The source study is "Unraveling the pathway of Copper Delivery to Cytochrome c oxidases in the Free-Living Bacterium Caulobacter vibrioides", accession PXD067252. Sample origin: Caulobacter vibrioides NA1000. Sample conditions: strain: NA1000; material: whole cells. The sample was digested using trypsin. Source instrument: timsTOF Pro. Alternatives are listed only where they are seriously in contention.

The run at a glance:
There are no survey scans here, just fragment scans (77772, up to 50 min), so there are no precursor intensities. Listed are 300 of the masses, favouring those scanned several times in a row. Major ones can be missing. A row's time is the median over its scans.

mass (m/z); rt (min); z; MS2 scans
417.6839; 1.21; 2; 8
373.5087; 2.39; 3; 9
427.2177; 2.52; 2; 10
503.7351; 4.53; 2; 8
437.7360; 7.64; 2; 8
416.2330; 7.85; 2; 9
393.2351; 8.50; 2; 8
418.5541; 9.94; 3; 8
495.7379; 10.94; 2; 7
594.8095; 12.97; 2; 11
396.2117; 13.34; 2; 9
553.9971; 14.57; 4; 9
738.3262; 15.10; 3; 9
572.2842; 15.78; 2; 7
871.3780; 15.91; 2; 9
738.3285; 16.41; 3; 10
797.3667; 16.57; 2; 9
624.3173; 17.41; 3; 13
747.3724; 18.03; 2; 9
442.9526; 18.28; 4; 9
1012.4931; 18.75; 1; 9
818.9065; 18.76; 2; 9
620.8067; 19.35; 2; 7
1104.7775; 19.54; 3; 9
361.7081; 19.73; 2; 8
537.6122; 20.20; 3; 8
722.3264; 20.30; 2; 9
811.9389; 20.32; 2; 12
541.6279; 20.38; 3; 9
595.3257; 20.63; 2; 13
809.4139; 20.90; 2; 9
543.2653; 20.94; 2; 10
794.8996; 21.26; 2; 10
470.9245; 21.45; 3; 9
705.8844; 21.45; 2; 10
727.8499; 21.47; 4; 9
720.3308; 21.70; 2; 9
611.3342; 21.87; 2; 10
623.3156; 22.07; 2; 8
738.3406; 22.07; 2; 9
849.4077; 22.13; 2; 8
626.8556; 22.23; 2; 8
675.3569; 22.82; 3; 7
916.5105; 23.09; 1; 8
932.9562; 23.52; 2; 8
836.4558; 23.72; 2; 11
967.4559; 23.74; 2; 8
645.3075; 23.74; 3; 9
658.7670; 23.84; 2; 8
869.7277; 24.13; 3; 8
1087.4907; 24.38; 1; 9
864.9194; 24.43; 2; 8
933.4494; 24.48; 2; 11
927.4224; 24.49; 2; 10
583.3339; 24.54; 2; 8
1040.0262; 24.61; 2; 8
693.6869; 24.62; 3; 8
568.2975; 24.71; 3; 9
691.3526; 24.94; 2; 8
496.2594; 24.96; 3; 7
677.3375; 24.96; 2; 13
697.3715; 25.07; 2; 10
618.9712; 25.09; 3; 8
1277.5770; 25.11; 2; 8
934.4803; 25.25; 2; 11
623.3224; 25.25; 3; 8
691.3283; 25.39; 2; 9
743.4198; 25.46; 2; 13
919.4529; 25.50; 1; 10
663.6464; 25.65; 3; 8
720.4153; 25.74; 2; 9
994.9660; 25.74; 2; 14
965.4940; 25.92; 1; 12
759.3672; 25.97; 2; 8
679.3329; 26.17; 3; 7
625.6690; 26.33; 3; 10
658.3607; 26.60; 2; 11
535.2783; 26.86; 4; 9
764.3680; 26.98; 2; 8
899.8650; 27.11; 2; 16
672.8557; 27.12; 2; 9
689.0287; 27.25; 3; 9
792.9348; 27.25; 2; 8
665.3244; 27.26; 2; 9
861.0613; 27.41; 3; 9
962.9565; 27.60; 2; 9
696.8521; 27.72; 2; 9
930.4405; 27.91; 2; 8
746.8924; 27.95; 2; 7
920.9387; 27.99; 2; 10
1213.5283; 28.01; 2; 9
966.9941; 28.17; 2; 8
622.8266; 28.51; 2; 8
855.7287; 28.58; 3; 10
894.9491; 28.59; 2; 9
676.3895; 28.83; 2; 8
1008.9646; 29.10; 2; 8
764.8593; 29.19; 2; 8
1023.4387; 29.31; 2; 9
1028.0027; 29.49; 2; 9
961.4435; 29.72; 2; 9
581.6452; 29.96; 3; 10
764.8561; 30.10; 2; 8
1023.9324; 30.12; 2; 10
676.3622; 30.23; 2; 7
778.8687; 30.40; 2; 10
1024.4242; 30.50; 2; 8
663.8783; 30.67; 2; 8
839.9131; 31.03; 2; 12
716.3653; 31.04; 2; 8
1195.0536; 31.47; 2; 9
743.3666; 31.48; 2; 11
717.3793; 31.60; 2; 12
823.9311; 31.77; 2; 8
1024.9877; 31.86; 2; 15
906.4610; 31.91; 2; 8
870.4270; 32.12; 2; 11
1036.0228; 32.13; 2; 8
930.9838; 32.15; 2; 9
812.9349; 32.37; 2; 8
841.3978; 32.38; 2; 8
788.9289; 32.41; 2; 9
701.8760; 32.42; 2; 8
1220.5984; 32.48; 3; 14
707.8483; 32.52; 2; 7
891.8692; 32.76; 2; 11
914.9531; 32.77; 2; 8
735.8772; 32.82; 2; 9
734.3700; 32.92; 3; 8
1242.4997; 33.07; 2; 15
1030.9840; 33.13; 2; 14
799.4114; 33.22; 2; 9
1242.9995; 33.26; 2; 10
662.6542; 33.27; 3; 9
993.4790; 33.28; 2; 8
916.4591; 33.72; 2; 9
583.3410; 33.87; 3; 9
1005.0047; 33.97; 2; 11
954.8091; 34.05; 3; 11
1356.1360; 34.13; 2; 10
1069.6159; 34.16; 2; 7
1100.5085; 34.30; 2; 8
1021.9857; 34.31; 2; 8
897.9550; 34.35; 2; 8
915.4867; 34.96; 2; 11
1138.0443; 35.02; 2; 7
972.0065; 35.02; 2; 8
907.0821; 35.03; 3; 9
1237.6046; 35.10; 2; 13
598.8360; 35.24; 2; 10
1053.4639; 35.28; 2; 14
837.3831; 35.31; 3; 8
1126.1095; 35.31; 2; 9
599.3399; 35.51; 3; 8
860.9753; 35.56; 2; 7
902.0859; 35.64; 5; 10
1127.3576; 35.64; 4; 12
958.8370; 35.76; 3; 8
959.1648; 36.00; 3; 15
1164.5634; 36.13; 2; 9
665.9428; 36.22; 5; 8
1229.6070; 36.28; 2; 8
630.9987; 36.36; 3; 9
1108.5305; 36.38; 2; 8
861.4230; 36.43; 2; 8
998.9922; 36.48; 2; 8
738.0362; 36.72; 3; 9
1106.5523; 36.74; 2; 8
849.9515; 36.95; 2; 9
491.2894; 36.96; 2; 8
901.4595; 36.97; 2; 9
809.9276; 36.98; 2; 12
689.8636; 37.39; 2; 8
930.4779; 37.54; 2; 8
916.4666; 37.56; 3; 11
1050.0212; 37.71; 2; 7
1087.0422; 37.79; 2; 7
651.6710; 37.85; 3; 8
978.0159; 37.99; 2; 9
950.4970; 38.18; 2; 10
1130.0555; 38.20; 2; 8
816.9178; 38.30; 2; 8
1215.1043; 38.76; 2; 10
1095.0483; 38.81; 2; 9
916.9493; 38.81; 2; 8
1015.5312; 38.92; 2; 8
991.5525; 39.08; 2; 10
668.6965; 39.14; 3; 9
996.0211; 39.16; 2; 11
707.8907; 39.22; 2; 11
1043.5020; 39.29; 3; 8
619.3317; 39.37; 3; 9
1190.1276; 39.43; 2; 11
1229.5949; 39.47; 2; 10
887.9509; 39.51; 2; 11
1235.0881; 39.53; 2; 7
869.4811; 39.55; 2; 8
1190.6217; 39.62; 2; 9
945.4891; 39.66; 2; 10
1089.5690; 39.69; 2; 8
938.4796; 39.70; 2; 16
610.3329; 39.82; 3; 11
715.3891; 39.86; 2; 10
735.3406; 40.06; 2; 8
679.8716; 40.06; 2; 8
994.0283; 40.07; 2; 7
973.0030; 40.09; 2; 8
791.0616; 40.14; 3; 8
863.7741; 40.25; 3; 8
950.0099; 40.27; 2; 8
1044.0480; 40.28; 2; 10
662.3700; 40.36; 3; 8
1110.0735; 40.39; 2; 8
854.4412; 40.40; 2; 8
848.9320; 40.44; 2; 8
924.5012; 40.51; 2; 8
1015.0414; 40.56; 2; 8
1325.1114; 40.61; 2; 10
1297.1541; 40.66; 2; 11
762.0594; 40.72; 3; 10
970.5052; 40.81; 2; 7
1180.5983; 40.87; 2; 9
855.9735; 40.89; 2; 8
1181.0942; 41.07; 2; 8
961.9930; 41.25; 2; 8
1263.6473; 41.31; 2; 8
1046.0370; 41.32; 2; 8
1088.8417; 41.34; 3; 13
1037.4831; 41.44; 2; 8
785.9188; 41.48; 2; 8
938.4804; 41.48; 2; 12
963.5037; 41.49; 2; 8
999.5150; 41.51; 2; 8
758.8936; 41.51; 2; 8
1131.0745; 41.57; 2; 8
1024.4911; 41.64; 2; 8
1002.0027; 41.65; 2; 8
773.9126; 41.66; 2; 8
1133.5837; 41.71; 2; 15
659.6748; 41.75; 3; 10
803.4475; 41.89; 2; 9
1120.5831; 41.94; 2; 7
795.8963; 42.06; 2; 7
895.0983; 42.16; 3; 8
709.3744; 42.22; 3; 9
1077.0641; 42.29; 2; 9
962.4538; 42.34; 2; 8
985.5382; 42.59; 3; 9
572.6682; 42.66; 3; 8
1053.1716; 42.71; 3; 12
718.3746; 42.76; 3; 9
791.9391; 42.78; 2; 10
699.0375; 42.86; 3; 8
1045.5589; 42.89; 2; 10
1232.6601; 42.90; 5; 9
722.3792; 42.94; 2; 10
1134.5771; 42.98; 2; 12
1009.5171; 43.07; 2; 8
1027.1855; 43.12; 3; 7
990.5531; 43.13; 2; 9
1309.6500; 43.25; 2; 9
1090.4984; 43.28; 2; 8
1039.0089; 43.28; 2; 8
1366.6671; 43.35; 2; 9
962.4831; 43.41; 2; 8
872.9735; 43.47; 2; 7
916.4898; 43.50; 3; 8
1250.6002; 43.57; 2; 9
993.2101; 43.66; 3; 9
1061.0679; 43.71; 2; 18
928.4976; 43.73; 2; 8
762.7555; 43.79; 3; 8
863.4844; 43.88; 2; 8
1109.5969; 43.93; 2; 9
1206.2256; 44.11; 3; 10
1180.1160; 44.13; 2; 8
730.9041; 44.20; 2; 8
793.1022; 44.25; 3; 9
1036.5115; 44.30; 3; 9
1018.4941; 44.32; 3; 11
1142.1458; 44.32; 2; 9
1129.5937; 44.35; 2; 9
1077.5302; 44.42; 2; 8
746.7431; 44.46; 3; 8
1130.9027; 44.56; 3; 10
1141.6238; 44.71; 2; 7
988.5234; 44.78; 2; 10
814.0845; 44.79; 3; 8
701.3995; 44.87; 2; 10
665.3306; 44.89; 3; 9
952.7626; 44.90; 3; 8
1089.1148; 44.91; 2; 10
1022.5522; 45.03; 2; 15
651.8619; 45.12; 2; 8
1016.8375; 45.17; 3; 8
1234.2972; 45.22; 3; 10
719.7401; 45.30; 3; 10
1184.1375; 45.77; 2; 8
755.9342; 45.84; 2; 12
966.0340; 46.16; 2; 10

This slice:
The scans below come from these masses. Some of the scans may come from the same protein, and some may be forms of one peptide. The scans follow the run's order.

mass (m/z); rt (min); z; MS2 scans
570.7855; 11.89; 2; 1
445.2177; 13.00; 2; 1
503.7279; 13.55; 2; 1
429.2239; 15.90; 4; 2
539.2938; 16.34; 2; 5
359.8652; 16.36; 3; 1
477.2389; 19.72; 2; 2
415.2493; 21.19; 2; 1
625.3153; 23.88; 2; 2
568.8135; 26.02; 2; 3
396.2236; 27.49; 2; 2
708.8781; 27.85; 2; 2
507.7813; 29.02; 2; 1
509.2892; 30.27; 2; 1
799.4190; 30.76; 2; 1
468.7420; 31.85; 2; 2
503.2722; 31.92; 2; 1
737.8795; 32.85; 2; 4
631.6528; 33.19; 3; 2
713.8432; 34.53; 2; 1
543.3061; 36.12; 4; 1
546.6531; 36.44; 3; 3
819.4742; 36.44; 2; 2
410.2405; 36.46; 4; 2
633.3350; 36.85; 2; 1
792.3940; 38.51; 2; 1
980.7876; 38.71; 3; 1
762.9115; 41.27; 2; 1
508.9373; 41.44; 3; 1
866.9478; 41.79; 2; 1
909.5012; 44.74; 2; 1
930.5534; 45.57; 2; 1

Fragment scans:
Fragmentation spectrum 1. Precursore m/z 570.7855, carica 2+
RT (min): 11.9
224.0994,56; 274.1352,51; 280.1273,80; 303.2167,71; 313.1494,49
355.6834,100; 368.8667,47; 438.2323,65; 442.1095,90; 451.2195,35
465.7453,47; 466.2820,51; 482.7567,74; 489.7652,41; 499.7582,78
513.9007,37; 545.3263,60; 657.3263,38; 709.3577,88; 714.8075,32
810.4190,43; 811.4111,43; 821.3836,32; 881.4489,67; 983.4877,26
Match: GTTATGADYKR, probability 0.99
Source protein: Glutathione S-transferase (CCNA_03068, A0A0H3CAN7)
Annotated peaks:
m/z 303.22: y2
m/z 881.45: y8
m/z 466.28: y3
m/z 313.15: b4-H2O
m/z 810.42: y7

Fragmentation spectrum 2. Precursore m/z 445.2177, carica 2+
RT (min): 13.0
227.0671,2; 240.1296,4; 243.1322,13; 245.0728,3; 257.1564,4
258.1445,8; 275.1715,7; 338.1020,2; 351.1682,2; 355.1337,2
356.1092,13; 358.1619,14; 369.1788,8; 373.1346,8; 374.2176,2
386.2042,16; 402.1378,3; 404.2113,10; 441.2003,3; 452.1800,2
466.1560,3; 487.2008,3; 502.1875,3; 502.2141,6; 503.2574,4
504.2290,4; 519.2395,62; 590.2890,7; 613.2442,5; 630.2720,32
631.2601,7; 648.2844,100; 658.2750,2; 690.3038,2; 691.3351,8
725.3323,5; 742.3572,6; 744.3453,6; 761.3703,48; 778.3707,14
Match: GALEDEQK, probability 0.99
Source protein: Heme exporter protein C (ccmC, A0A0H3CD74)
Annotated peaks:
m/z 648.28: y5
m/z 519.24: y4
m/z 761.37: y6
m/z 630.27: y5-H2O
m/z 386.20: y3-H2O
m/z 358.16: internal-LED
m/z 243.13: internal-LE
m/z 404.21: y3
m/z 373.13: internal-DEQ
m/z 258.14: y2-NH3
m/z 631.26: y5-NH3
m/z 275.17: y2
m/z 744.35: y6-NH3
m/z 502.21: y4-NH3
m/z 487.20: internal-LEDE

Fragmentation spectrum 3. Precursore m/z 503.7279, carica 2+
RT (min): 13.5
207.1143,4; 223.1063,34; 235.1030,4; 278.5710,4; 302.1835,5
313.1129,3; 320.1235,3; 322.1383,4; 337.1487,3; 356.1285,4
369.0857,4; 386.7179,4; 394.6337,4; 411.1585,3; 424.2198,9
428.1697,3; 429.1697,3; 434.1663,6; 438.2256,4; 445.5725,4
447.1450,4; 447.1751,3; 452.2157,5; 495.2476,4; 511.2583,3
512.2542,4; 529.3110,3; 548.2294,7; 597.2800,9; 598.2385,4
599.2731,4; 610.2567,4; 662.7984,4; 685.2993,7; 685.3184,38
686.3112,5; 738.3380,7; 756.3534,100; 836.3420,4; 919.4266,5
Match: SYASSSGGYK, probability 0.99
Source protein: Conserved hypothetical membrane protein (CCNA_02451, A0A0H3CAP1)
Annotated peaks:
m/z 756.35: y8
m/z 685.32: y7
m/z 223.11: a2
m/z 424.22: y4
m/z 738.34: y8-H2O
m/z 919.43: y9
m/z 322.14: b3
m/z 511.26: y5

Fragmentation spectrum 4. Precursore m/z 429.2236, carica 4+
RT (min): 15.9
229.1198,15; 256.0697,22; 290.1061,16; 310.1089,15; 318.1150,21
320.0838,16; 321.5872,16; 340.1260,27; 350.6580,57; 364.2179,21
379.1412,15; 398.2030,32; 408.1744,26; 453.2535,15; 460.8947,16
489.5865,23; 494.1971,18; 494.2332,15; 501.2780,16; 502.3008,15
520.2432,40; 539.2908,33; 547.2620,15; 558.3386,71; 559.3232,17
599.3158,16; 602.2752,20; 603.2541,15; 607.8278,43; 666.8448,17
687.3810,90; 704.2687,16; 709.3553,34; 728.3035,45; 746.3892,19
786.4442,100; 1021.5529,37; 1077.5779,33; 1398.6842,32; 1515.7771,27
Match: ISPSDHGPHVETGKPR, probability 0.90
Source protein: DUF2939 domain-containing protein (CCNA_01828, A0A0H3C8W7)
Annotated peaks:
m/z 786.44: y7
m/z 687.38: y6
m/z 558.34: y5
m/z 607.83: y11(2+)
m/z 539.29: y10(2+)
m/z 1077.58: y10
m/z 1398.68: y13-H2O
m/z 340.13: internal-SDH
m/z 494.20: internal-PSDHG
m/z 599.32: y11-NH3(2+)
m/z 453.25: y8-H2O(2+)

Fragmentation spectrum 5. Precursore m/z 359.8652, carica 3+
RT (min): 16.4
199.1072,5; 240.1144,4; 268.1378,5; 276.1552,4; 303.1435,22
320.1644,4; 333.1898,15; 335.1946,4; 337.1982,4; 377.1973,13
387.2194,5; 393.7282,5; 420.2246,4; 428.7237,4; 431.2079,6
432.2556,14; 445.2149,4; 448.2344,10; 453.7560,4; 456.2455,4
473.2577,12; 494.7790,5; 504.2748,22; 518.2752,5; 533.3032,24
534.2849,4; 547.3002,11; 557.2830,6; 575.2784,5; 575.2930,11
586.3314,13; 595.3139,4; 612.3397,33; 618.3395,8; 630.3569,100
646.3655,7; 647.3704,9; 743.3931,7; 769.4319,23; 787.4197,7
Match: AGYRPTVSAR, probability 0.99
Source protein: Type I secretion outer membrane protein rsaFb (rsaFb, A0A0H3C7S5)
Annotated peaks:
m/z 630.36: y6
m/z 612.34: y6-H2O
m/z 533.30: y5
m/z 769.43: y7-NH3
m/z 333.19: y3
m/z 432.26: y4
m/z 448.23: b4
m/z 431.21: b4-NH3
m/z 199.11: internal-PT
m/z 393.73: y7(2+)
m/z 494.78: y9-H2O(2+)
m/z 518.28: internal-YRPT
m/z 456.25: internal-PTVSA

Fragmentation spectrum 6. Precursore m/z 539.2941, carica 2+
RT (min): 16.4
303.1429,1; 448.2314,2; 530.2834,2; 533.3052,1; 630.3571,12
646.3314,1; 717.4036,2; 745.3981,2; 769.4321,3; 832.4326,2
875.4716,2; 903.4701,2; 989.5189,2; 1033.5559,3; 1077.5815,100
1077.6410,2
The same neutral mass as scan 5, at another charge and at about the same time. The peaks in common include that scan's b4, y5 and y6.
Match: AGYRPTVSAR, probability 0.99
Source protein: Type I secretion outer membrane protein rsaFb (rsaFb, A0A0H3C7S5)
Annotated peaks:
m/z 1077.58: precursor
m/z 630.36: y6
m/z 769.43: y7-NH3
m/z 448.23: b4
m/z 745.40: b7
m/z 717.40: a7
m/z 903.47: b9
m/z 832.43: b8
m/z 875.47: a9
m/z 989.52: y9-NH3
m/z 533.31: y5
m/z 646.33: b6

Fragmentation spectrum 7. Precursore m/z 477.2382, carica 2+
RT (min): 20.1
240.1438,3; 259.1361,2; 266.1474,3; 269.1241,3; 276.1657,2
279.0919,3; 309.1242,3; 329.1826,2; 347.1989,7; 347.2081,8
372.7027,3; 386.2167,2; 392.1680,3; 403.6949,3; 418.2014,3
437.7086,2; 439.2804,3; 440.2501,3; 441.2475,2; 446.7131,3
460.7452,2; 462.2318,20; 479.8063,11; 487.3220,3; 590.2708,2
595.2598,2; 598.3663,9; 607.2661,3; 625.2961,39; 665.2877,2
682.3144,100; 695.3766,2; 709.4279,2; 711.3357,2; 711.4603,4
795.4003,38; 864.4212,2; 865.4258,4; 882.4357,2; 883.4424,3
Match: ASLGYDATR, probability 0.99
Source protein: Type I secretion outer membrane protein rsaFb (rsaFb, A0A0H3C7S5)
Annotated peaks:
m/z 682.31: y6
m/z 625.30: y5
m/z 795.40: y7
m/z 462.23: y4
m/z 347.21: y3
m/z 607.27: b6
m/z 864.42: y8-H2O
m/z 882.44: y8
m/z 276.17: y2
m/z 665.29: y6-NH3
m/z 329.18: b4
m/z 259.14: y2-NH3

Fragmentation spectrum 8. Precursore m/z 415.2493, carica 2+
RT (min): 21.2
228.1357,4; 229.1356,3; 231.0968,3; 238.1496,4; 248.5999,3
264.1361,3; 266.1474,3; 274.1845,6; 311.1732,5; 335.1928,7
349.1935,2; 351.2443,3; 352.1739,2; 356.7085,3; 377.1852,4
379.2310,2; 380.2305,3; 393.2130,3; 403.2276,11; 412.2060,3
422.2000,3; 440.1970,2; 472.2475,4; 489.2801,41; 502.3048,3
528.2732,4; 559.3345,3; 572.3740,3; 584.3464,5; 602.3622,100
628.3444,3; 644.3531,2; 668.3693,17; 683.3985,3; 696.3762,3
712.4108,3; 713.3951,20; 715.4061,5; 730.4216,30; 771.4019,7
Match: VQLTNVR, probability 0.95
Source protein: Pilus assembly ATPase CpaF (cpaF, A0A0H3CDS2)
Annotated peaks:
m/z 602.36: y5
m/z 489.28: y4
m/z 730.42: y6
m/z 713.40: y6-NH3
m/z 274.18: y2
m/z 584.35: y5-H2O
m/z 472.25: y4-NH3
m/z 228.14: b2
m/z 712.41: y6-H2O
m/z 356.71: y6-H2O(2+)

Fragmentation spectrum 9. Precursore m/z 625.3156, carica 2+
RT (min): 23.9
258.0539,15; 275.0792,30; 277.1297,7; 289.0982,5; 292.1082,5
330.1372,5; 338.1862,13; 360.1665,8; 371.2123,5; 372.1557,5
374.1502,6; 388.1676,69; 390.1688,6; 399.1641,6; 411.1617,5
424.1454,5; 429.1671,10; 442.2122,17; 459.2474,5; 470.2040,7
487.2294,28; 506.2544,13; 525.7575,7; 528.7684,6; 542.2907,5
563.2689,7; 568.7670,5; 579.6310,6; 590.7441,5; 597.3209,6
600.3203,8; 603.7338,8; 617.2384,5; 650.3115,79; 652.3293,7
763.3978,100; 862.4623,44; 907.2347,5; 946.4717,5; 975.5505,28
Match: C[+57.0215]NLVISGGTGSGK, probability 0.50; else C[+57.0215]NIVISGGTGSGK, probability 0.50
Mass alone cannot separate the I and L versions.
Source protein: Pilus assembly ATPase CpaF (cpaF, A0A0H3CDS2)
Annotated peaks, assuming the first:
m/z 763.40: y9
m/z 650.31: y8
m/z 388.17: b3
m/z 862.46: y10
m/z 275.08: b2
m/z 975.55: y11
m/z 487.23: b4
m/z 258.05: b2-NH3
m/z 506.25: y6
m/z 360.17: a3
m/z 600.32: b5
m/z 563.27: y7
m/z 470.20: b4-NH3

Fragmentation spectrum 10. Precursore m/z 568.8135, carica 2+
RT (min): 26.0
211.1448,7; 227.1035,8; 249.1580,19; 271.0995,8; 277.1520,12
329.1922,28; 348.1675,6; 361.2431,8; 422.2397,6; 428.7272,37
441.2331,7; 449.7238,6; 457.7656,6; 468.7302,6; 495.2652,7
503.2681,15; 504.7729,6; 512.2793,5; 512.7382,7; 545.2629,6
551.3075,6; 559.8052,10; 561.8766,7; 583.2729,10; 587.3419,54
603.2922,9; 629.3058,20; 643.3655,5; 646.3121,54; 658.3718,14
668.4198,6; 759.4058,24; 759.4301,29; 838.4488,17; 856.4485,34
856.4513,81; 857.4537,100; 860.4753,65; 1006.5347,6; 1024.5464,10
Match: IYTTAPETLK, probability 0.99
Source protein: Serine protease (CA606_14700, A0A290MNX5)
Annotated peaks:
m/z 860.48: y8
m/z 587.34: y5
m/z 759.43: y7
m/z 249.16: a2
m/z 503.27: y9-H2O(2+)
m/z 658.37: y6
m/z 277.15: b2
m/z 559.81: precursor-H2O(2+)
m/z 361.24: y3
m/z 441.23: internal-PETL
m/z 512.28: y9(2+)

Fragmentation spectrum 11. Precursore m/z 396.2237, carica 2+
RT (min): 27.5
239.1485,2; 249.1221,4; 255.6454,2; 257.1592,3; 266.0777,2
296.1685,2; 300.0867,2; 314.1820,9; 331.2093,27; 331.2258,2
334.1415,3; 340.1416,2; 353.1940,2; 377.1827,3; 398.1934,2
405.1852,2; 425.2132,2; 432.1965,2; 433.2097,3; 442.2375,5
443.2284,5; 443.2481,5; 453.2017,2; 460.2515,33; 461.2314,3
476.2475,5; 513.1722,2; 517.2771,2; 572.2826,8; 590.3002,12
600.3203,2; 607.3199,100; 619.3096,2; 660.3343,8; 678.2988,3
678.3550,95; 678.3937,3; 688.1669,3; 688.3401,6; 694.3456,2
Match: IAFEGVR, probability 0.99
Source protein: Type I secretion outer membrane protein rsaFb (rsaFb, A0A0H3C7S5)
Annotated peaks:
m/z 607.32: y5
m/z 678.36: y6
m/z 460.25: y4
m/z 331.21: y3
m/z 442.24: y4-H2O
m/z 443.23: b4-H2O
m/z 334.14: internal-FEG
m/z 433.21: internal-FEGV
m/z 257.16: y2-NH3

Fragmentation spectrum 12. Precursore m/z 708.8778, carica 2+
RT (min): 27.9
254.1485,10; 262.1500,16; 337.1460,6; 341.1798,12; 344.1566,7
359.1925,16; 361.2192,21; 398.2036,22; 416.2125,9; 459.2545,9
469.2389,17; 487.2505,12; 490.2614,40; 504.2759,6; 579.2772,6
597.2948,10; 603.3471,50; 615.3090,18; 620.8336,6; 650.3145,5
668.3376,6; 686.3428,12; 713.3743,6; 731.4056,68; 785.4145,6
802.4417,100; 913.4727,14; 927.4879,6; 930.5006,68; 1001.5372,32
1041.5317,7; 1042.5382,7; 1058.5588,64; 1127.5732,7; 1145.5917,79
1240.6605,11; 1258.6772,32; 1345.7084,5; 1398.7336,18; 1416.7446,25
Match: ASLSGAQAQLEVSR, probability 0.99
Source protein: Type I secretion outer membrane protein rsaFb (rsaFb, A0A0H3C7S5)
Annotated peaks:
m/z 802.44: y7
m/z 1145.59: y11
m/z 930.50: y8
m/z 731.41: y6
m/z 1058.56: y10
m/z 603.35: y5
m/z 490.26: y4
m/z 1001.54: y9
m/z 1258.68: y12
m/z 1416.74: precursor
m/z 398.20: b5-H2O
m/z 361.22: y3
m/z 615.31: b7
m/z 469.24: b6-H2O
m/z 262.15: y2
m/z 359.19: b4
m/z 913.47: y8-NH3
m/z 341.18: b4-H2O
m/z 487.25: b6
m/z 686.34: b8
m/z 1240.66: y12-H2O
m/z 597.29: b7-H2O
m/z 254.15: b3-H2O
m/z 459.25: a6
m/z 416.21: b5
m/z 1127.57: y11-H2O
m/z 1042.54: y10-NH3 iso1
m/z 344.16: internal-SGAQ
m/z 1041.53: y10-NH3
m/z 620.83: y12-H2O(2+)
m/z 785.41: y7-NH3
m/z 668.34: b8-H2O
m/z 927.49: b10
m/z 1345.71: y13

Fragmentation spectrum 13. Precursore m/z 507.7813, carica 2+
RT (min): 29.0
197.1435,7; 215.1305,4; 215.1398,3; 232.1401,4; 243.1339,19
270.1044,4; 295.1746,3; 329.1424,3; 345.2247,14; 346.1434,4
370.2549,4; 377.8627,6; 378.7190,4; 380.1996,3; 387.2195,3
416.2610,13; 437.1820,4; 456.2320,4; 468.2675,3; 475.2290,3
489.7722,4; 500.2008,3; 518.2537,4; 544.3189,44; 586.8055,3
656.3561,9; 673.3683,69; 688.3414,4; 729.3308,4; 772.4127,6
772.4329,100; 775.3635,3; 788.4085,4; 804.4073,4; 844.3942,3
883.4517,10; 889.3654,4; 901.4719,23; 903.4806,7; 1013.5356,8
Match: LEVEQALGR, probability 0.99
Source protein: Sulfur carrier protein FdhD (fdhD, A0A0H3C7T3)
Annotated peaks:
m/z 772.43: y7
m/z 673.37: y6
m/z 544.32: y5
m/z 901.47: y8
m/z 243.13: b2
m/z 345.22: y3
m/z 416.26: y4
m/z 232.14: y2
m/z 215.14: a2
m/z 329.14: internal-EQA

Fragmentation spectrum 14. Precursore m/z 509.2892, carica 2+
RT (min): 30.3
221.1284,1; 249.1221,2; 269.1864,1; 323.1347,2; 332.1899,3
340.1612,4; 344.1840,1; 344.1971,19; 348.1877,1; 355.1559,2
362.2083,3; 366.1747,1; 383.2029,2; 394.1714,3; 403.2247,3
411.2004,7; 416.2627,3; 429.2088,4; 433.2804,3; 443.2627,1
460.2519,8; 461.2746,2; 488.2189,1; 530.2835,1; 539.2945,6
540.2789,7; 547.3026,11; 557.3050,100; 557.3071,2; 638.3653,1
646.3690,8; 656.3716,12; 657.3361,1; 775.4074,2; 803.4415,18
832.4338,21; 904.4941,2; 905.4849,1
Match: LTFVPGANAK, probability 0.99
Source protein: DUF2125 domain-containing protein (CCNA_02304, A0A0H3CBR5)
Annotated peaks:
m/z 557.31: y6
m/z 344.20: b3-H2O
m/z 803.44: y8
m/z 656.37: y7
m/z 460.25: y5
m/z 540.28: y6-NH3
m/z 411.20: internal-PGANA
m/z 340.16: internal-PGAN
m/z 362.21: b3
m/z 332.19: y3
m/z 403.22: y4
m/z 433.28: a4
m/z 461.27: b4
m/z 249.12: internal-TF
m/z 904.49: y9
m/z 443.26: b4-H2O
m/z 221.13: internal-TF-CO

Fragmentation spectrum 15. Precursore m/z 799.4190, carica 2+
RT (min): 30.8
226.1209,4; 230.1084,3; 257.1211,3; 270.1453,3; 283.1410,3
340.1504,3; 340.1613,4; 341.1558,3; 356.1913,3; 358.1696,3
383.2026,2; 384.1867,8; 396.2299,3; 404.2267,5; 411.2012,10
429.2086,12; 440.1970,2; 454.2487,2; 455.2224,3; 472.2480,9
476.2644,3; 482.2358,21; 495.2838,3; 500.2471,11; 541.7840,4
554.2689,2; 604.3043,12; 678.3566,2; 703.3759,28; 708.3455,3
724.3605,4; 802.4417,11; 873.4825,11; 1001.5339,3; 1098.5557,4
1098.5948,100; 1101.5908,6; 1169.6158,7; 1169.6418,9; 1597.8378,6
Match: ATAGGAAPQAVVEAAASR, probability 0.99
Source protein: Type II secretion pathway protein M (CCNA_00181, A0A0H3C2Y8)
Annotated peaks:
m/z 1098.59: y11
m/z 703.38: y7
m/z 482.24: b7-H2O
m/z 604.30: y6
m/z 429.21: b6
m/z 873.48: y9
m/z 500.25: b7
m/z 802.44: y8
m/z 411.20: b6-H2O
m/z 472.25: a7
m/z 1169.62: y12
m/z 1597.84: precursor
m/z 404.23: y4
m/z 340.16: b5-H2O
m/z 226.12: b3-H2O
m/z 358.17: b5
m/z 1001.53: y10
m/z 283.14: b4-H2O

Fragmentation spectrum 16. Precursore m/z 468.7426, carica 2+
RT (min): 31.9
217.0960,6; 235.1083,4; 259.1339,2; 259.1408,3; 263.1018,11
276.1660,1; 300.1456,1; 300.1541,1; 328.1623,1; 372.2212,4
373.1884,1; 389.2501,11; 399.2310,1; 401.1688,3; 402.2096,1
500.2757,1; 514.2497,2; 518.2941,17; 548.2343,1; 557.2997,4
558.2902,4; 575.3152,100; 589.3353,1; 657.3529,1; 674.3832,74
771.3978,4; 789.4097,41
Match: FDVGEITR, probability 0.99
Source protein: Type I secretion outer membrane protein rsaFb (rsaFb, A0A0H3C7S5)
Annotated peaks:
m/z 575.32: y5
m/z 674.38: y6
m/z 789.41: y7
m/z 518.29: y4
m/z 389.25: y3
m/z 263.10: b2
m/z 557.30: y5-H2O
m/z 771.40: y7-H2O
m/z 372.22: y3-NH3
m/z 235.11: a2
m/z 558.29: y5-NH3
m/z 259.14: y2-NH3
m/z 401.17: internal-DVGE
m/z 276.17: y2
m/z 657.35: y6-NH3
m/z 548.23: b5
m/z 300.15: internal-GEI

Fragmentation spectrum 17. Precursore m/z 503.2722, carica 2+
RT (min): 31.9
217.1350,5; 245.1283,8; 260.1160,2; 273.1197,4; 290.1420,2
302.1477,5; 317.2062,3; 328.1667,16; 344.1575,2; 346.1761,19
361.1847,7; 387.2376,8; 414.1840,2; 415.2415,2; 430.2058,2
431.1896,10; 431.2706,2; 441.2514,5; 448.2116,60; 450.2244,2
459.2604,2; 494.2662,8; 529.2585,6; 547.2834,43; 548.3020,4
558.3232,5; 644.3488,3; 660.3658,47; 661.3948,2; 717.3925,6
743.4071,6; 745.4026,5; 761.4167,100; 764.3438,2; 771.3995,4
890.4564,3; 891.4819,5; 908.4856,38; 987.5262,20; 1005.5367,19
Match: PFTLVSADR, probability 0.99
Source protein: DUF2125 domain-containing protein (CCNA_02304, A0A0H3CBR5)
Annotated peaks:
m/z 761.42: y7
m/z 448.21: y4
m/z 660.37: y6
m/z 547.28: y5
m/z 908.49: y8
m/z 346.18: b3
m/z 1005.54: precursor
m/z 328.17: b3-H2O
m/z 431.19: y4-NH3
m/z 494.27: precursor-H2O(2+)
m/z 245.13: b2
m/z 361.18: y3
m/z 743.41: y7-H2O
m/z 558.32: b5
m/z 217.14: a2
m/z 441.25: b4-H2O
m/z 273.12: y2-NH3
m/z 290.14: y2
m/z 430.21: y4-H2O
m/z 344.16: y3-NH3
m/z 459.26: b4

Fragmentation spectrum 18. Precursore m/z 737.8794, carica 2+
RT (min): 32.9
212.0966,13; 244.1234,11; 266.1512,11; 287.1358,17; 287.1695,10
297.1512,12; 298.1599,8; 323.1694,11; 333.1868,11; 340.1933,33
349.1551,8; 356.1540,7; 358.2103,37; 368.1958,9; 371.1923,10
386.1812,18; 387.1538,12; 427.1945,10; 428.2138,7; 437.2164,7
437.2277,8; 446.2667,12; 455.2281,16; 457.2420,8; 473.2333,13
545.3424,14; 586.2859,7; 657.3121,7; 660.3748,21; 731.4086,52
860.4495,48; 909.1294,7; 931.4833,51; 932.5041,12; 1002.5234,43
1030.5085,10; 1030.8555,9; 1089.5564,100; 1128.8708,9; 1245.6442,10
Match: ASAGVSAAEADVLSAR, probability 0.99
Source protein: Type I secretion outer membrane protein rsaFb (rsaFb, A0A0H3C7S5)
Annotated peaks:
m/z 1089.56: y11
m/z 731.41: y7
m/z 931.48: y9
m/z 860.45: y8
m/z 1002.52: y10
m/z 660.37: y6
m/z 287.14: b4
m/z 455.23: b6-H2O
m/z 545.34: y5
m/z 473.23: b6
m/z 387.15: internal-AEAD
m/z 446.27: y4
m/z 333.19: y3
m/z 1245.64: y13
m/z 368.20: b5-H2O
m/z 457.24: y9-H2O(2+)

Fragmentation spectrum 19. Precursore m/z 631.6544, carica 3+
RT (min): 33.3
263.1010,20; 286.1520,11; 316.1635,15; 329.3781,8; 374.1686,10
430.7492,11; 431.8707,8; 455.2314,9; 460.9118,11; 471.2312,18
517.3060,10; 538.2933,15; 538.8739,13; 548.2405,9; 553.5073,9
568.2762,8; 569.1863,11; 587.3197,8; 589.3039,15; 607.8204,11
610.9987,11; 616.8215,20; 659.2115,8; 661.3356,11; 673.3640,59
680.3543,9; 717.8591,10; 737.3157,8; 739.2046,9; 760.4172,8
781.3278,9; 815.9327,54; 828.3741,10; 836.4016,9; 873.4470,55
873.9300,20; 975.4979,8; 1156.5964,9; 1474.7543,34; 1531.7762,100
Against scan 16, this peptide measures about 956.47 Da heavier. Recurring here: scan 16's b2 and b5. Shifted by that mass: that scan's y4 to 1474.75 (y13 here), y5 to 1531.78 (y14 here).
Match: FDVGEITRTDVAQSQAR, probability 0.99
Source protein: Type I secretion outer membrane protein rsaFb (rsaFb, A0A0H3C7S5)
Annotated peaks:
m/z 1531.78: y14
m/z 673.36: y12(2+)
m/z 873.45: y16(2+)
m/z 815.93: y15(2+)
m/z 1474.75: y13
m/z 263.10: b2
m/z 616.82: y11(2+)
m/z 589.30: y5
m/z 286.15: y5-H2O(2+)
m/z 607.82: y11-H2O(2+)
m/z 548.24: b5
m/z 975.50: y9

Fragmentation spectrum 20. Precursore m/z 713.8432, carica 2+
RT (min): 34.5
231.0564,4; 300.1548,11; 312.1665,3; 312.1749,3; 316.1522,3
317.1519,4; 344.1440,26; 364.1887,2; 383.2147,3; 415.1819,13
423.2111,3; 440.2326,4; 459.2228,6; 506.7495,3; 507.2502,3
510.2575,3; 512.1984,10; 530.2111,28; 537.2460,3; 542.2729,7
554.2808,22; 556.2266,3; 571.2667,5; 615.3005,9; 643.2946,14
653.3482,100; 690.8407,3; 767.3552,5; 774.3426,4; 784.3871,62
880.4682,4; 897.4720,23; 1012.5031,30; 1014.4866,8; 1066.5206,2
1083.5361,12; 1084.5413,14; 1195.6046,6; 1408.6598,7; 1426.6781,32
Match: DDIADIMVNGAHR, probability 0.99
Source protein: Pilus assembly ATPase CpaF (cpaF, A0A0H3CDS2)
Annotated peaks:
m/z 653.35: y6
m/z 784.39: y7
m/z 1426.68: precursor
m/z 1012.50: y9
m/z 530.21: b5
m/z 344.14: b3
m/z 897.47: y8
m/z 554.28: y5
m/z 643.29: b6
m/z 1084.54: y10 iso1
m/z 415.18: b4
m/z 1083.54: y10
m/z 300.15: internal-DIA
m/z 512.20: b5-H2O
m/z 615.30: a6
m/z 542.27: y10(2+)
m/z 767.36: y7-NH3
m/z 774.34: b7
m/z 440.23: y4
m/z 423.21: y4-NH3
m/z 316.15: a3
m/z 537.25: y5-NH3
m/z 507.25: y9(2+) iso1
m/z 383.21: y3
m/z 506.75: y9(2+)
m/z 312.17: y2
m/z 1066.52: y10-NH3

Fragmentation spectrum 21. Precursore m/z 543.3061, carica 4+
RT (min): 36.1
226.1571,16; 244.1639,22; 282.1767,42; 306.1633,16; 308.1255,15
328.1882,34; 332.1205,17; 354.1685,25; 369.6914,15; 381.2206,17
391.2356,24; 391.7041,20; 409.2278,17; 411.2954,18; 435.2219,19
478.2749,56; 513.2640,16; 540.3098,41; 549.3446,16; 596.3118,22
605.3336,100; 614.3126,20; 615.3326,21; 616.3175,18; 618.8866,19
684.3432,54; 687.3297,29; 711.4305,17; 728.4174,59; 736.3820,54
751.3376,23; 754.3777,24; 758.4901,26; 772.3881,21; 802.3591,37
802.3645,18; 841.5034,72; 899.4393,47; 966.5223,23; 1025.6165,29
Match: YSPGKTETAPIALILHPHPK, probability 0.90
Source protein: Alpha/beta hydrolase family protein (CCNA_01943, A0A0H3C8L2)
Annotated peaks:
m/z 841.50: y7
m/z 728.42: y6
m/z 478.27: y4
m/z 1025.62: y9
m/z 244.16: y2
m/z 615.33: y5
m/z 614.31: internal-PGKTET
m/z 411.30: internal-IALI
m/z 381.22: y3
m/z 513.26: internal-PGKTE

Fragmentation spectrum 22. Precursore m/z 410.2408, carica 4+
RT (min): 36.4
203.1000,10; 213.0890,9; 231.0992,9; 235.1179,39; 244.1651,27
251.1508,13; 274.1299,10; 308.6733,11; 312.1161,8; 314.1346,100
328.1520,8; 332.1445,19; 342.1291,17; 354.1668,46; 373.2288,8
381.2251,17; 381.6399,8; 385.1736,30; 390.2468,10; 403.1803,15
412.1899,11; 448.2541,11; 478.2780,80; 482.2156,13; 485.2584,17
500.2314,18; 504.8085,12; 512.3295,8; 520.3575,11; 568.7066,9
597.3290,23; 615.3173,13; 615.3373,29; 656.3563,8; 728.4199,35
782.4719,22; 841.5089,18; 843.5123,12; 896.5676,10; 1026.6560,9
Relative to scan 21, the neutral mass is about 532.26 Da lighter. Recurring here: that scan's y2, y3, y4, y5, y6 and y7.
Match: TETAPIALILHPHPK, probability 0.99
Source protein: Alpha/beta hydrolase family protein (CCNA_01943, A0A0H3C8L2)
Annotated peaks:
m/z 314.13: b3-H2O
m/z 478.28: y4
m/z 235.12: internal-HP
m/z 728.42: y6
m/z 385.17: b4-H2O
m/z 615.34: y5
m/z 244.17: y2
m/z 332.14: b3
m/z 500.23: b5
m/z 841.51: y7
m/z 485.26: internal-LHPH
m/z 381.23: y3
m/z 403.18: b4
m/z 482.22: b5-H2O
m/z 251.15: internal-LH
m/z 504.81: y9-NH3(2+)
m/z 203.10: a2
m/z 213.09: b2-H2O
m/z 231.10: b2

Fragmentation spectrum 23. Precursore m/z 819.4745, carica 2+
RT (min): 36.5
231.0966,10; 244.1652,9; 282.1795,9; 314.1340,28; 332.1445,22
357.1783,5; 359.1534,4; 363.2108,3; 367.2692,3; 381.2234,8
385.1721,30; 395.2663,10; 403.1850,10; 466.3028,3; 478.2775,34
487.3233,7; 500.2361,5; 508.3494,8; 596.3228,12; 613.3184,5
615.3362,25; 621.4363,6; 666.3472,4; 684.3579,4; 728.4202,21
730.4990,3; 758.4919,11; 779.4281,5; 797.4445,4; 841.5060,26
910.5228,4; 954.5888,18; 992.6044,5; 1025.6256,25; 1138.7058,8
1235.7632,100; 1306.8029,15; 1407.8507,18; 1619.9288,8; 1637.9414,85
Same neutral mass as scan 22, in a different charge state and at about the same time. Shared peaks include scan 22's b4, b5, y2, y3, y4, y5, y6 and y7.
Match: TETAPIALILHPHPK, probability 0.99
Source protein: Alpha/beta hydrolase family protein (CCNA_01943, A0A0H3C8L2)
Annotated peaks:
m/z 1235.76: y11
m/z 1637.94: precursor
m/z 478.28: y4
m/z 385.17: b4-H2O
m/z 314.13: b3-H2O
m/z 841.51: y7
m/z 615.34: y5
m/z 1025.63: y9
m/z 332.14: b3
m/z 728.42: y6
m/z 954.59: y8
m/z 1407.85: y13
m/z 1306.80: y12
m/z 231.10: b2
m/z 403.19: b4
m/z 395.27: internal-PIAL
m/z 244.17: y2
m/z 282.18: internal-API
m/z 381.22: y3
m/z 1138.71: y10
m/z 508.35: internal-PIALI
m/z 621.44: internal-PIALIL
m/z 500.24: b5
m/z 779.43: b8-H2O
m/z 613.32: b6
m/z 666.35: b7-H2O
m/z 684.36: b7
m/z 797.44: b8
m/z 910.52: b9

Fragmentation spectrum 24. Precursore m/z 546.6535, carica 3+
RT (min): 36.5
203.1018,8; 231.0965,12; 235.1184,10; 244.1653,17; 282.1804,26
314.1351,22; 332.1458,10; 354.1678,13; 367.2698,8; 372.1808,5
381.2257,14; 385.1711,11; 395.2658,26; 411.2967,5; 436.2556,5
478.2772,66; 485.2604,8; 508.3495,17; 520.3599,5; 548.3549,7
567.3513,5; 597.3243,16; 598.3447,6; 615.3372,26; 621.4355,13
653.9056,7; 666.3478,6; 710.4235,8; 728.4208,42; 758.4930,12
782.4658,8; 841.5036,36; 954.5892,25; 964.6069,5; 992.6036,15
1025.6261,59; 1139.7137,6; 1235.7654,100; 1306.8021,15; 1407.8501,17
The same neutral mass as scan 23, in a different charge state and at about the same time. Shared peaks include scan 23's y5, y6, y7, y8, y9, y11, y12 and y13.
Match: TETAPIALILHPHPK, probability 0.99
Source protein: Alpha/beta hydrolase family protein (CCNA_01943, A0A0H3C8L2)
Annotated peaks:
m/z 1235.77: y11
m/z 478.28: y4
m/z 1025.63: y9
m/z 728.42: y6
m/z 841.50: y7
m/z 282.18: internal-API
m/z 615.34: y5
m/z 395.27: internal-PIAL
m/z 954.59: y8
m/z 314.14: b3-H2O
m/z 244.17: y2
m/z 508.35: internal-PIALI
m/z 1407.85: y13
m/z 1306.80: y12
m/z 381.23: y3
m/z 621.44: internal-PIALIL
m/z 231.10: b2
m/z 385.17: b4-H2O
m/z 332.15: b3
m/z 235.12: internal-HP
m/z 203.10: a2
m/z 485.26: internal-LHPH
m/z 653.91: y12(2+)
m/z 666.35: b7-H2O
m/z 372.18: internal-HPH
m/z 411.30: internal-IALI

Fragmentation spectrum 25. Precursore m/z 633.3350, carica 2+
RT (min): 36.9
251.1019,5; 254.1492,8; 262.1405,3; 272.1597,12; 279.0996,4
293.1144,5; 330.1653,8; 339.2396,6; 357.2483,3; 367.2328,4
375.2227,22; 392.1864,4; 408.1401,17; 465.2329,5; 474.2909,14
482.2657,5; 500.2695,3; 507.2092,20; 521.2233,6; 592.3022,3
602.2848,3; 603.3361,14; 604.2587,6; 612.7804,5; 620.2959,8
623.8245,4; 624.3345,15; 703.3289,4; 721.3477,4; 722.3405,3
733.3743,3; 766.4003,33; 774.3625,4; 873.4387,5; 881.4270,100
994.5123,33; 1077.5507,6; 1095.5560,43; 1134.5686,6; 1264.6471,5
Match: GITIDYEVIDK, probability 0.99
Source protein: Alpha/beta hydrolase family protein (CCNA_01943, A0A0H3C8L2)
Annotated peaks:
m/z 881.43: y7
m/z 1095.56: y9
m/z 766.40: y6
m/z 994.51: y8
m/z 375.22: y3
m/z 507.21: internal-DYEV
m/z 408.14: internal-DYE
m/z 624.33: precursor-H2O(2+)
m/z 603.34: y5
m/z 474.29: y4
m/z 272.16: b3
m/z 254.15: b3-H2O
m/z 330.17: internal-TID
m/z 1077.55: y9-H2O
m/z 521.22: internal-IDYE
m/z 482.27: b5-H2O
m/z 293.11: internal-YE
m/z 873.44: b8-H2O
m/z 251.10: internal-DY-CO
m/z 367.23: b4-H2O
m/z 774.36: b7-H2O
m/z 279.10: internal-DY
m/z 262.14: y2
m/z 500.27: b5

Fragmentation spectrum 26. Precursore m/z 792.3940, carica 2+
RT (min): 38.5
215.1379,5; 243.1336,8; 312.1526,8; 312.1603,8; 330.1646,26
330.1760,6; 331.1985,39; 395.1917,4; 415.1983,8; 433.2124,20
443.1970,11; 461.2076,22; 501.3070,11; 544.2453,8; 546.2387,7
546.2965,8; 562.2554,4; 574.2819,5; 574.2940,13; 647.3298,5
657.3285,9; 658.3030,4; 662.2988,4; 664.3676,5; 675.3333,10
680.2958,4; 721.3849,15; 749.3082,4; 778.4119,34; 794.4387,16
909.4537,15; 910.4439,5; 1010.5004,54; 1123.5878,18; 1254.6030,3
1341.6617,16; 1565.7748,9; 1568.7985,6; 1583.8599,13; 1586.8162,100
Match: IESMITMGGYGLPSK, probability 0.99
Source protein: Pilus assembly ATPase CpaF (cpaF, A0A0H3CDS2)
Annotated peaks:
m/z 1010.50: y10
m/z 331.20: y3
m/z 778.41: y8
m/z 330.16: b3
m/z 461.21: b4
m/z 433.21: a4
m/z 1123.59: y11
m/z 1341.66: y13
m/z 721.38: y7
m/z 909.45: y9
m/z 574.29: b5
m/z 443.20: b4-H2O
m/z 501.31: y5
m/z 675.33: b6
m/z 657.33: b6-H2O
m/z 312.15: b3-H2O
m/z 546.30: a5
m/z 243.13: b2
m/z 215.14: a2
m/z 647.33: y6-NH3
m/z 664.37: y6
m/z 1254.60: y12

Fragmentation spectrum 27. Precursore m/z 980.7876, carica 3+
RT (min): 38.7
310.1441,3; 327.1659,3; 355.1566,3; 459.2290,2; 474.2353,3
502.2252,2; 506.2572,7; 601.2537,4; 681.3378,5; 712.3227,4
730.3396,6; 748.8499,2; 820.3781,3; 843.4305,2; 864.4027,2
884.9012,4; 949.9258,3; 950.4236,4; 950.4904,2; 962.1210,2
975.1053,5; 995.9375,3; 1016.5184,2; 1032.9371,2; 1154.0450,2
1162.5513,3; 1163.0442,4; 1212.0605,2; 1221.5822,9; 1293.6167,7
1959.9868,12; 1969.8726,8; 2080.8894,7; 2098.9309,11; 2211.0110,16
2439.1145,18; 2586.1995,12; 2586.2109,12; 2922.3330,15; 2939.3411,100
Match: GPEAFDLLQAMNTGHDGSM[+15.9949]GTLHANSPR, probability 0.65; else GPEAFDLLQAM[+15.9949]NTGHDGSMGTLHANSPR, probability 0.25
The site of the modification is ambiguous.
Source protein: Pilus assembly ATPase CpaF (cpaF, A0A0H3CDS2)
Annotated peaks, assuming the first:
m/z 2439.11: y23
m/z 2211.01: y21
m/z 2586.20: y24
m/z 1969.87: y19
m/z 1293.62: y24(2+)
m/z 2080.89: y20-NH3
m/z 730.34: b7
m/z 975.11: precursor-NH3(3+)
m/z 681.34: y6
m/z 950.42: y18(2+) iso1
m/z 712.32: b7-H2O
m/z 1163.04: y22(2+) iso1
m/z 355.16: b4
m/z 327.17: a4
m/z 474.24: a5
m/z 949.93: y18(2+)
m/z 1162.55: y22(2+)
m/z 1154.05: y22-NH3(2+)
m/z 843.43: b8
m/z 502.23: b5

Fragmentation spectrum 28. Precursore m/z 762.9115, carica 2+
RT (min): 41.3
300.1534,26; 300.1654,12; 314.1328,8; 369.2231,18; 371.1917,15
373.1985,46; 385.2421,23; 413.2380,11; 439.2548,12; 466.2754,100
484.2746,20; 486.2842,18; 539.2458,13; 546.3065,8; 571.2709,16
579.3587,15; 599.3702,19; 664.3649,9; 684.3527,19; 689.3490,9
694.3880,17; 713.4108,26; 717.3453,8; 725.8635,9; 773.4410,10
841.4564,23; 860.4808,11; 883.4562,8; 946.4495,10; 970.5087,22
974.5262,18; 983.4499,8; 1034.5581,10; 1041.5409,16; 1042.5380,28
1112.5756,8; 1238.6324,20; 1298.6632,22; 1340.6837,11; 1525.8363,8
Match: LADIAAEFDLPPPR, probability 0.99
Source protein: Ribose-5-phosphate isomerase A (rpiA, B8GYT0)
Annotated peaks:
m/z 466.28: y4
m/z 300.15: b3
m/z 385.24: a4
m/z 841.46: y7
m/z 970.51: y8
m/z 484.27: b5
m/z 684.35: b7
m/z 369.22: y3
m/z 694.39: y6
m/z 1041.54: y9
m/z 371.19: internal-ADIA
m/z 579.36: y5
m/z 413.24: b4
m/z 1340.68: y12
m/z 946.45: b9
m/z 1112.58: y10

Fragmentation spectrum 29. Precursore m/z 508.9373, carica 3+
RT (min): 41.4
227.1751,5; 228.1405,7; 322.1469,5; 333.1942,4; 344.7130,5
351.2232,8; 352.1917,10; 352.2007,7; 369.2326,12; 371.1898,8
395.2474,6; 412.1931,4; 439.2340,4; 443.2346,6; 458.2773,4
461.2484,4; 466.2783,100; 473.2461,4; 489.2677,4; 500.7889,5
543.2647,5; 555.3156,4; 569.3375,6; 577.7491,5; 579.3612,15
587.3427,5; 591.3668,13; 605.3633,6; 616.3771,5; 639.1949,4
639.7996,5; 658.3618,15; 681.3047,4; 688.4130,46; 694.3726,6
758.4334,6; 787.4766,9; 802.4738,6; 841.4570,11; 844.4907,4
Same neutral mass as scan 28, at another charge and at about the same time. The peaks in common include scan 28's y4, y5 and y7.
Match: LADIAAEFDLPPPR, probability 0.90
Source protein: Ribose-5-phosphate isomerase A (rpiA, B8GYT0)
Annotated peaks:
m/z 466.28: y4
m/z 579.36: y5
m/z 841.46: y7
m/z 371.19: internal-ADIA
m/z 352.20: y3-NH3
m/z 555.32: b6

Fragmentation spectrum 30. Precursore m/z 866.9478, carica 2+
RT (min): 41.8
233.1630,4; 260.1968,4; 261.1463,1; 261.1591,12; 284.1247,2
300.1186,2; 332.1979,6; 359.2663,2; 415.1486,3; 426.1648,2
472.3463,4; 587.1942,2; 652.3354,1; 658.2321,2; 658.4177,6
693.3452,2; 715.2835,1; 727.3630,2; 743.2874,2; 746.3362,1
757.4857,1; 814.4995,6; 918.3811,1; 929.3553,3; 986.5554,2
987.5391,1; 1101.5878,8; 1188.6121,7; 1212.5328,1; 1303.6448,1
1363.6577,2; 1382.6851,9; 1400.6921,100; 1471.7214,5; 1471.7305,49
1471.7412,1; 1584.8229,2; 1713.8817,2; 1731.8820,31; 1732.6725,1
Match: no confident match

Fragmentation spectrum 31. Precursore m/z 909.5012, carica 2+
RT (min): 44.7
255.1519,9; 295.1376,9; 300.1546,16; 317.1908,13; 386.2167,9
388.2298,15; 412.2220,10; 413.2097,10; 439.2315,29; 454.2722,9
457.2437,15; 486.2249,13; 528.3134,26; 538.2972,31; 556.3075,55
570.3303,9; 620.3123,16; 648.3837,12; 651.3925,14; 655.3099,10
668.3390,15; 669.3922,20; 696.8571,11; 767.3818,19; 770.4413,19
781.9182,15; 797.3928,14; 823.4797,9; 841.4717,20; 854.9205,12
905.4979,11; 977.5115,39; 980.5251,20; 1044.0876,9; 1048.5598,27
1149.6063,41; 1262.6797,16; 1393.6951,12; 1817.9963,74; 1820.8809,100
Match: VTAAGGVITAPIFSFPGGR, probability 0.90
Source protein: SOS-regulated glyoxalase family protein (mmcA, A0A0H3CDK1)
Annotated peaks:
m/z 1818.00: precursor
m/z 556.31: b7
m/z 1149.61: y11
m/z 977.51: y9
m/z 538.30: b7-H2O
m/z 439.23: b6-H2O
m/z 1048.56: y10
m/z 528.31: a7
m/z 841.47: b10
m/z 669.39: b8
m/z 767.38: y7
m/z 770.44: b9
m/z 620.31: y6
m/z 1262.68: y12
m/z 457.24: b6
m/z 651.39: b8-H2O
m/z 386.22: y4
m/z 823.48: b10-H2O

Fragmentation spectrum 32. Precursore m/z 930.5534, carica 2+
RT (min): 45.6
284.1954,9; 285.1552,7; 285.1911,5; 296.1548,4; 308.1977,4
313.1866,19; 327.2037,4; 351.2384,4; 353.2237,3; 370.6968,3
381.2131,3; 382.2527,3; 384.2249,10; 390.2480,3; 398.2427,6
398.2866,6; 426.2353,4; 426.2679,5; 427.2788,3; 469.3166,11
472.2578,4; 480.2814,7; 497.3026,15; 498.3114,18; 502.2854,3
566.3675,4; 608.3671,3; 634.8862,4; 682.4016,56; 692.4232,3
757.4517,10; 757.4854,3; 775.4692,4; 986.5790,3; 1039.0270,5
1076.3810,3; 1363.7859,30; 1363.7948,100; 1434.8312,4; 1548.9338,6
Match: VNVIAPPLALDGPTLTIR, probability 0.60
Source protein: Pilus assembly ATPase CpaF (cpaF, A0A0H3CDS2), if the peptide is right
Annotated peaks:
m/z 1363.79: y13
m/z 682.40: y13(2+)
m/z 313.19: b3
m/z 497.30: b5
m/z 757.45: y7
m/z 284.20: internal-VIA
m/z 480.28: b5-NH3
m/z 426.27: b4
m/z 285.19: a3
m/z 327.20: internal-NVI
m/z 1434.83: y14
m/z 296.15: b3-NH3
m/z 308.20: internal-PPL

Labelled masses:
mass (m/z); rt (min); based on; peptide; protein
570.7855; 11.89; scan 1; GTTATGADYKR; Glutathione S-transferase (A0A0H3CAN7)
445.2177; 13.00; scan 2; GALEDEQK; ccmC
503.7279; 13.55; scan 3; SYASSSGGYK; Conserved hypothetical membrane protein (A0A0H3CAP1)
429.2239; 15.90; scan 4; ISPSDHGPHVETGKPR; DUF2939 domain-containing protein (A0A0H3C8W7)
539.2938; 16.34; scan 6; AGYRPTVSAR; rsaFb
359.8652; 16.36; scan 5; AGYRPTVSAR; rsaFb
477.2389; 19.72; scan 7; ASLGYDATR; rsaFb
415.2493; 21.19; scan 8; VQLTNVR; cpaF
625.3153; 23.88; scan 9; C[+57.0215]NLVISGGTGSGK (I or L uncertain); cpaF
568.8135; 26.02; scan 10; IYTTAPETLK; Serine protease (A0A290MNX5)
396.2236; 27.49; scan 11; IAFEGVR; rsaFb
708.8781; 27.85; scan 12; ASLSGAQAQLEVSR; rsaFb
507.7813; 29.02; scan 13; LEVEQALGR; fdhD
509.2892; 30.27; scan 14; LTFVPGANAK; DUF2125 domain-containing protein (A0A0H3CBR5)
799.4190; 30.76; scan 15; ATAGGAAPQAVVEAAASR; Type II secretion pathway protein M (A0A0H3C2Y8)
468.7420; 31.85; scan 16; FDVGEITR; rsaFb
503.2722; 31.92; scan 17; PFTLVSADR; DUF2125 domain-containing protein (A0A0H3CBR5)
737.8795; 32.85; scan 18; ASAGVSAAEADVLSAR; rsaFb
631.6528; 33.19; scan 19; FDVGEITRTDVAQSQAR; rsaFb
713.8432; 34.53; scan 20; DDIADIMVNGAHR; cpaF
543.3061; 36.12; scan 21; YSPGKTETAPIALILHPHPK; Alpha/beta hydrolase family protein (A0A0H3C8L2)
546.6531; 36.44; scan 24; TETAPIALILHPHPK; Alpha/beta hydrolase family protein (A0A0H3C8L2)
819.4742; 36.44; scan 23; TETAPIALILHPHPK; Alpha/beta hydrolase family protein (A0A0H3C8L2)
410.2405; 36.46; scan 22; TETAPIALILHPHPK; Alpha/beta hydrolase family protein (A0A0H3C8L2)
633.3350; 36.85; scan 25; GITIDYEVIDK; Alpha/beta hydrolase family protein (A0A0H3C8L2)
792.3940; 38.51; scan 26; IESMITMGGYGLPSK; cpaF
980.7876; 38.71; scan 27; GPEAFDLLQAMNTGHDGSM[+15.9949]GTLHANSPR (site uncertain); cpaF
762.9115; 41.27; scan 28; LADIAAEFDLPPPR; rpiA
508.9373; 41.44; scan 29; LADIAAEFDLPPPR; rpiA
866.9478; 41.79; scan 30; unassigned; -
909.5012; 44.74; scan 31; VTAAGGVITAPIFSFPGGR; mmcA
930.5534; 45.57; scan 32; VNVIAPPLALDGPTLTIR (uncertain); cpaF, if the peptide is right

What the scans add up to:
- Scans 5, 6, 7, 11, 12, 16, 18 and 19: 7 peptides of Type I secretion outer membrane protein rsaFb (rsaFb, A0A0H3C7S5). These scans cover residues 113-128, 177-193, 199-212, 273-291 and 377-383 of its 483 residues.
- Scans 8, 9, 20, 26 and 27: 5 peptides of Pilus assembly ATPase CpaF (cpaF, A0A0H3CDS2). These scans cover residues 158-170, 179-185, 275-287, 360-387 and 393-407 of its 501 residues. Scan 32 may belong here too.
- Scans 14 and 17: 2 peptides of DUF2125 domain-containing protein (CCNA_02304, A0A0H3CBR5). These scans cover residues 158-176 of its 341 residues.
- Scans 21, 22, 23, 24 and 25: 3 peptides of Alpha/beta hydrolase family protein (CCNA_01943, A0A0H3C8L2). These scans cover residues 17-36 and 177-187 of its 216 residues.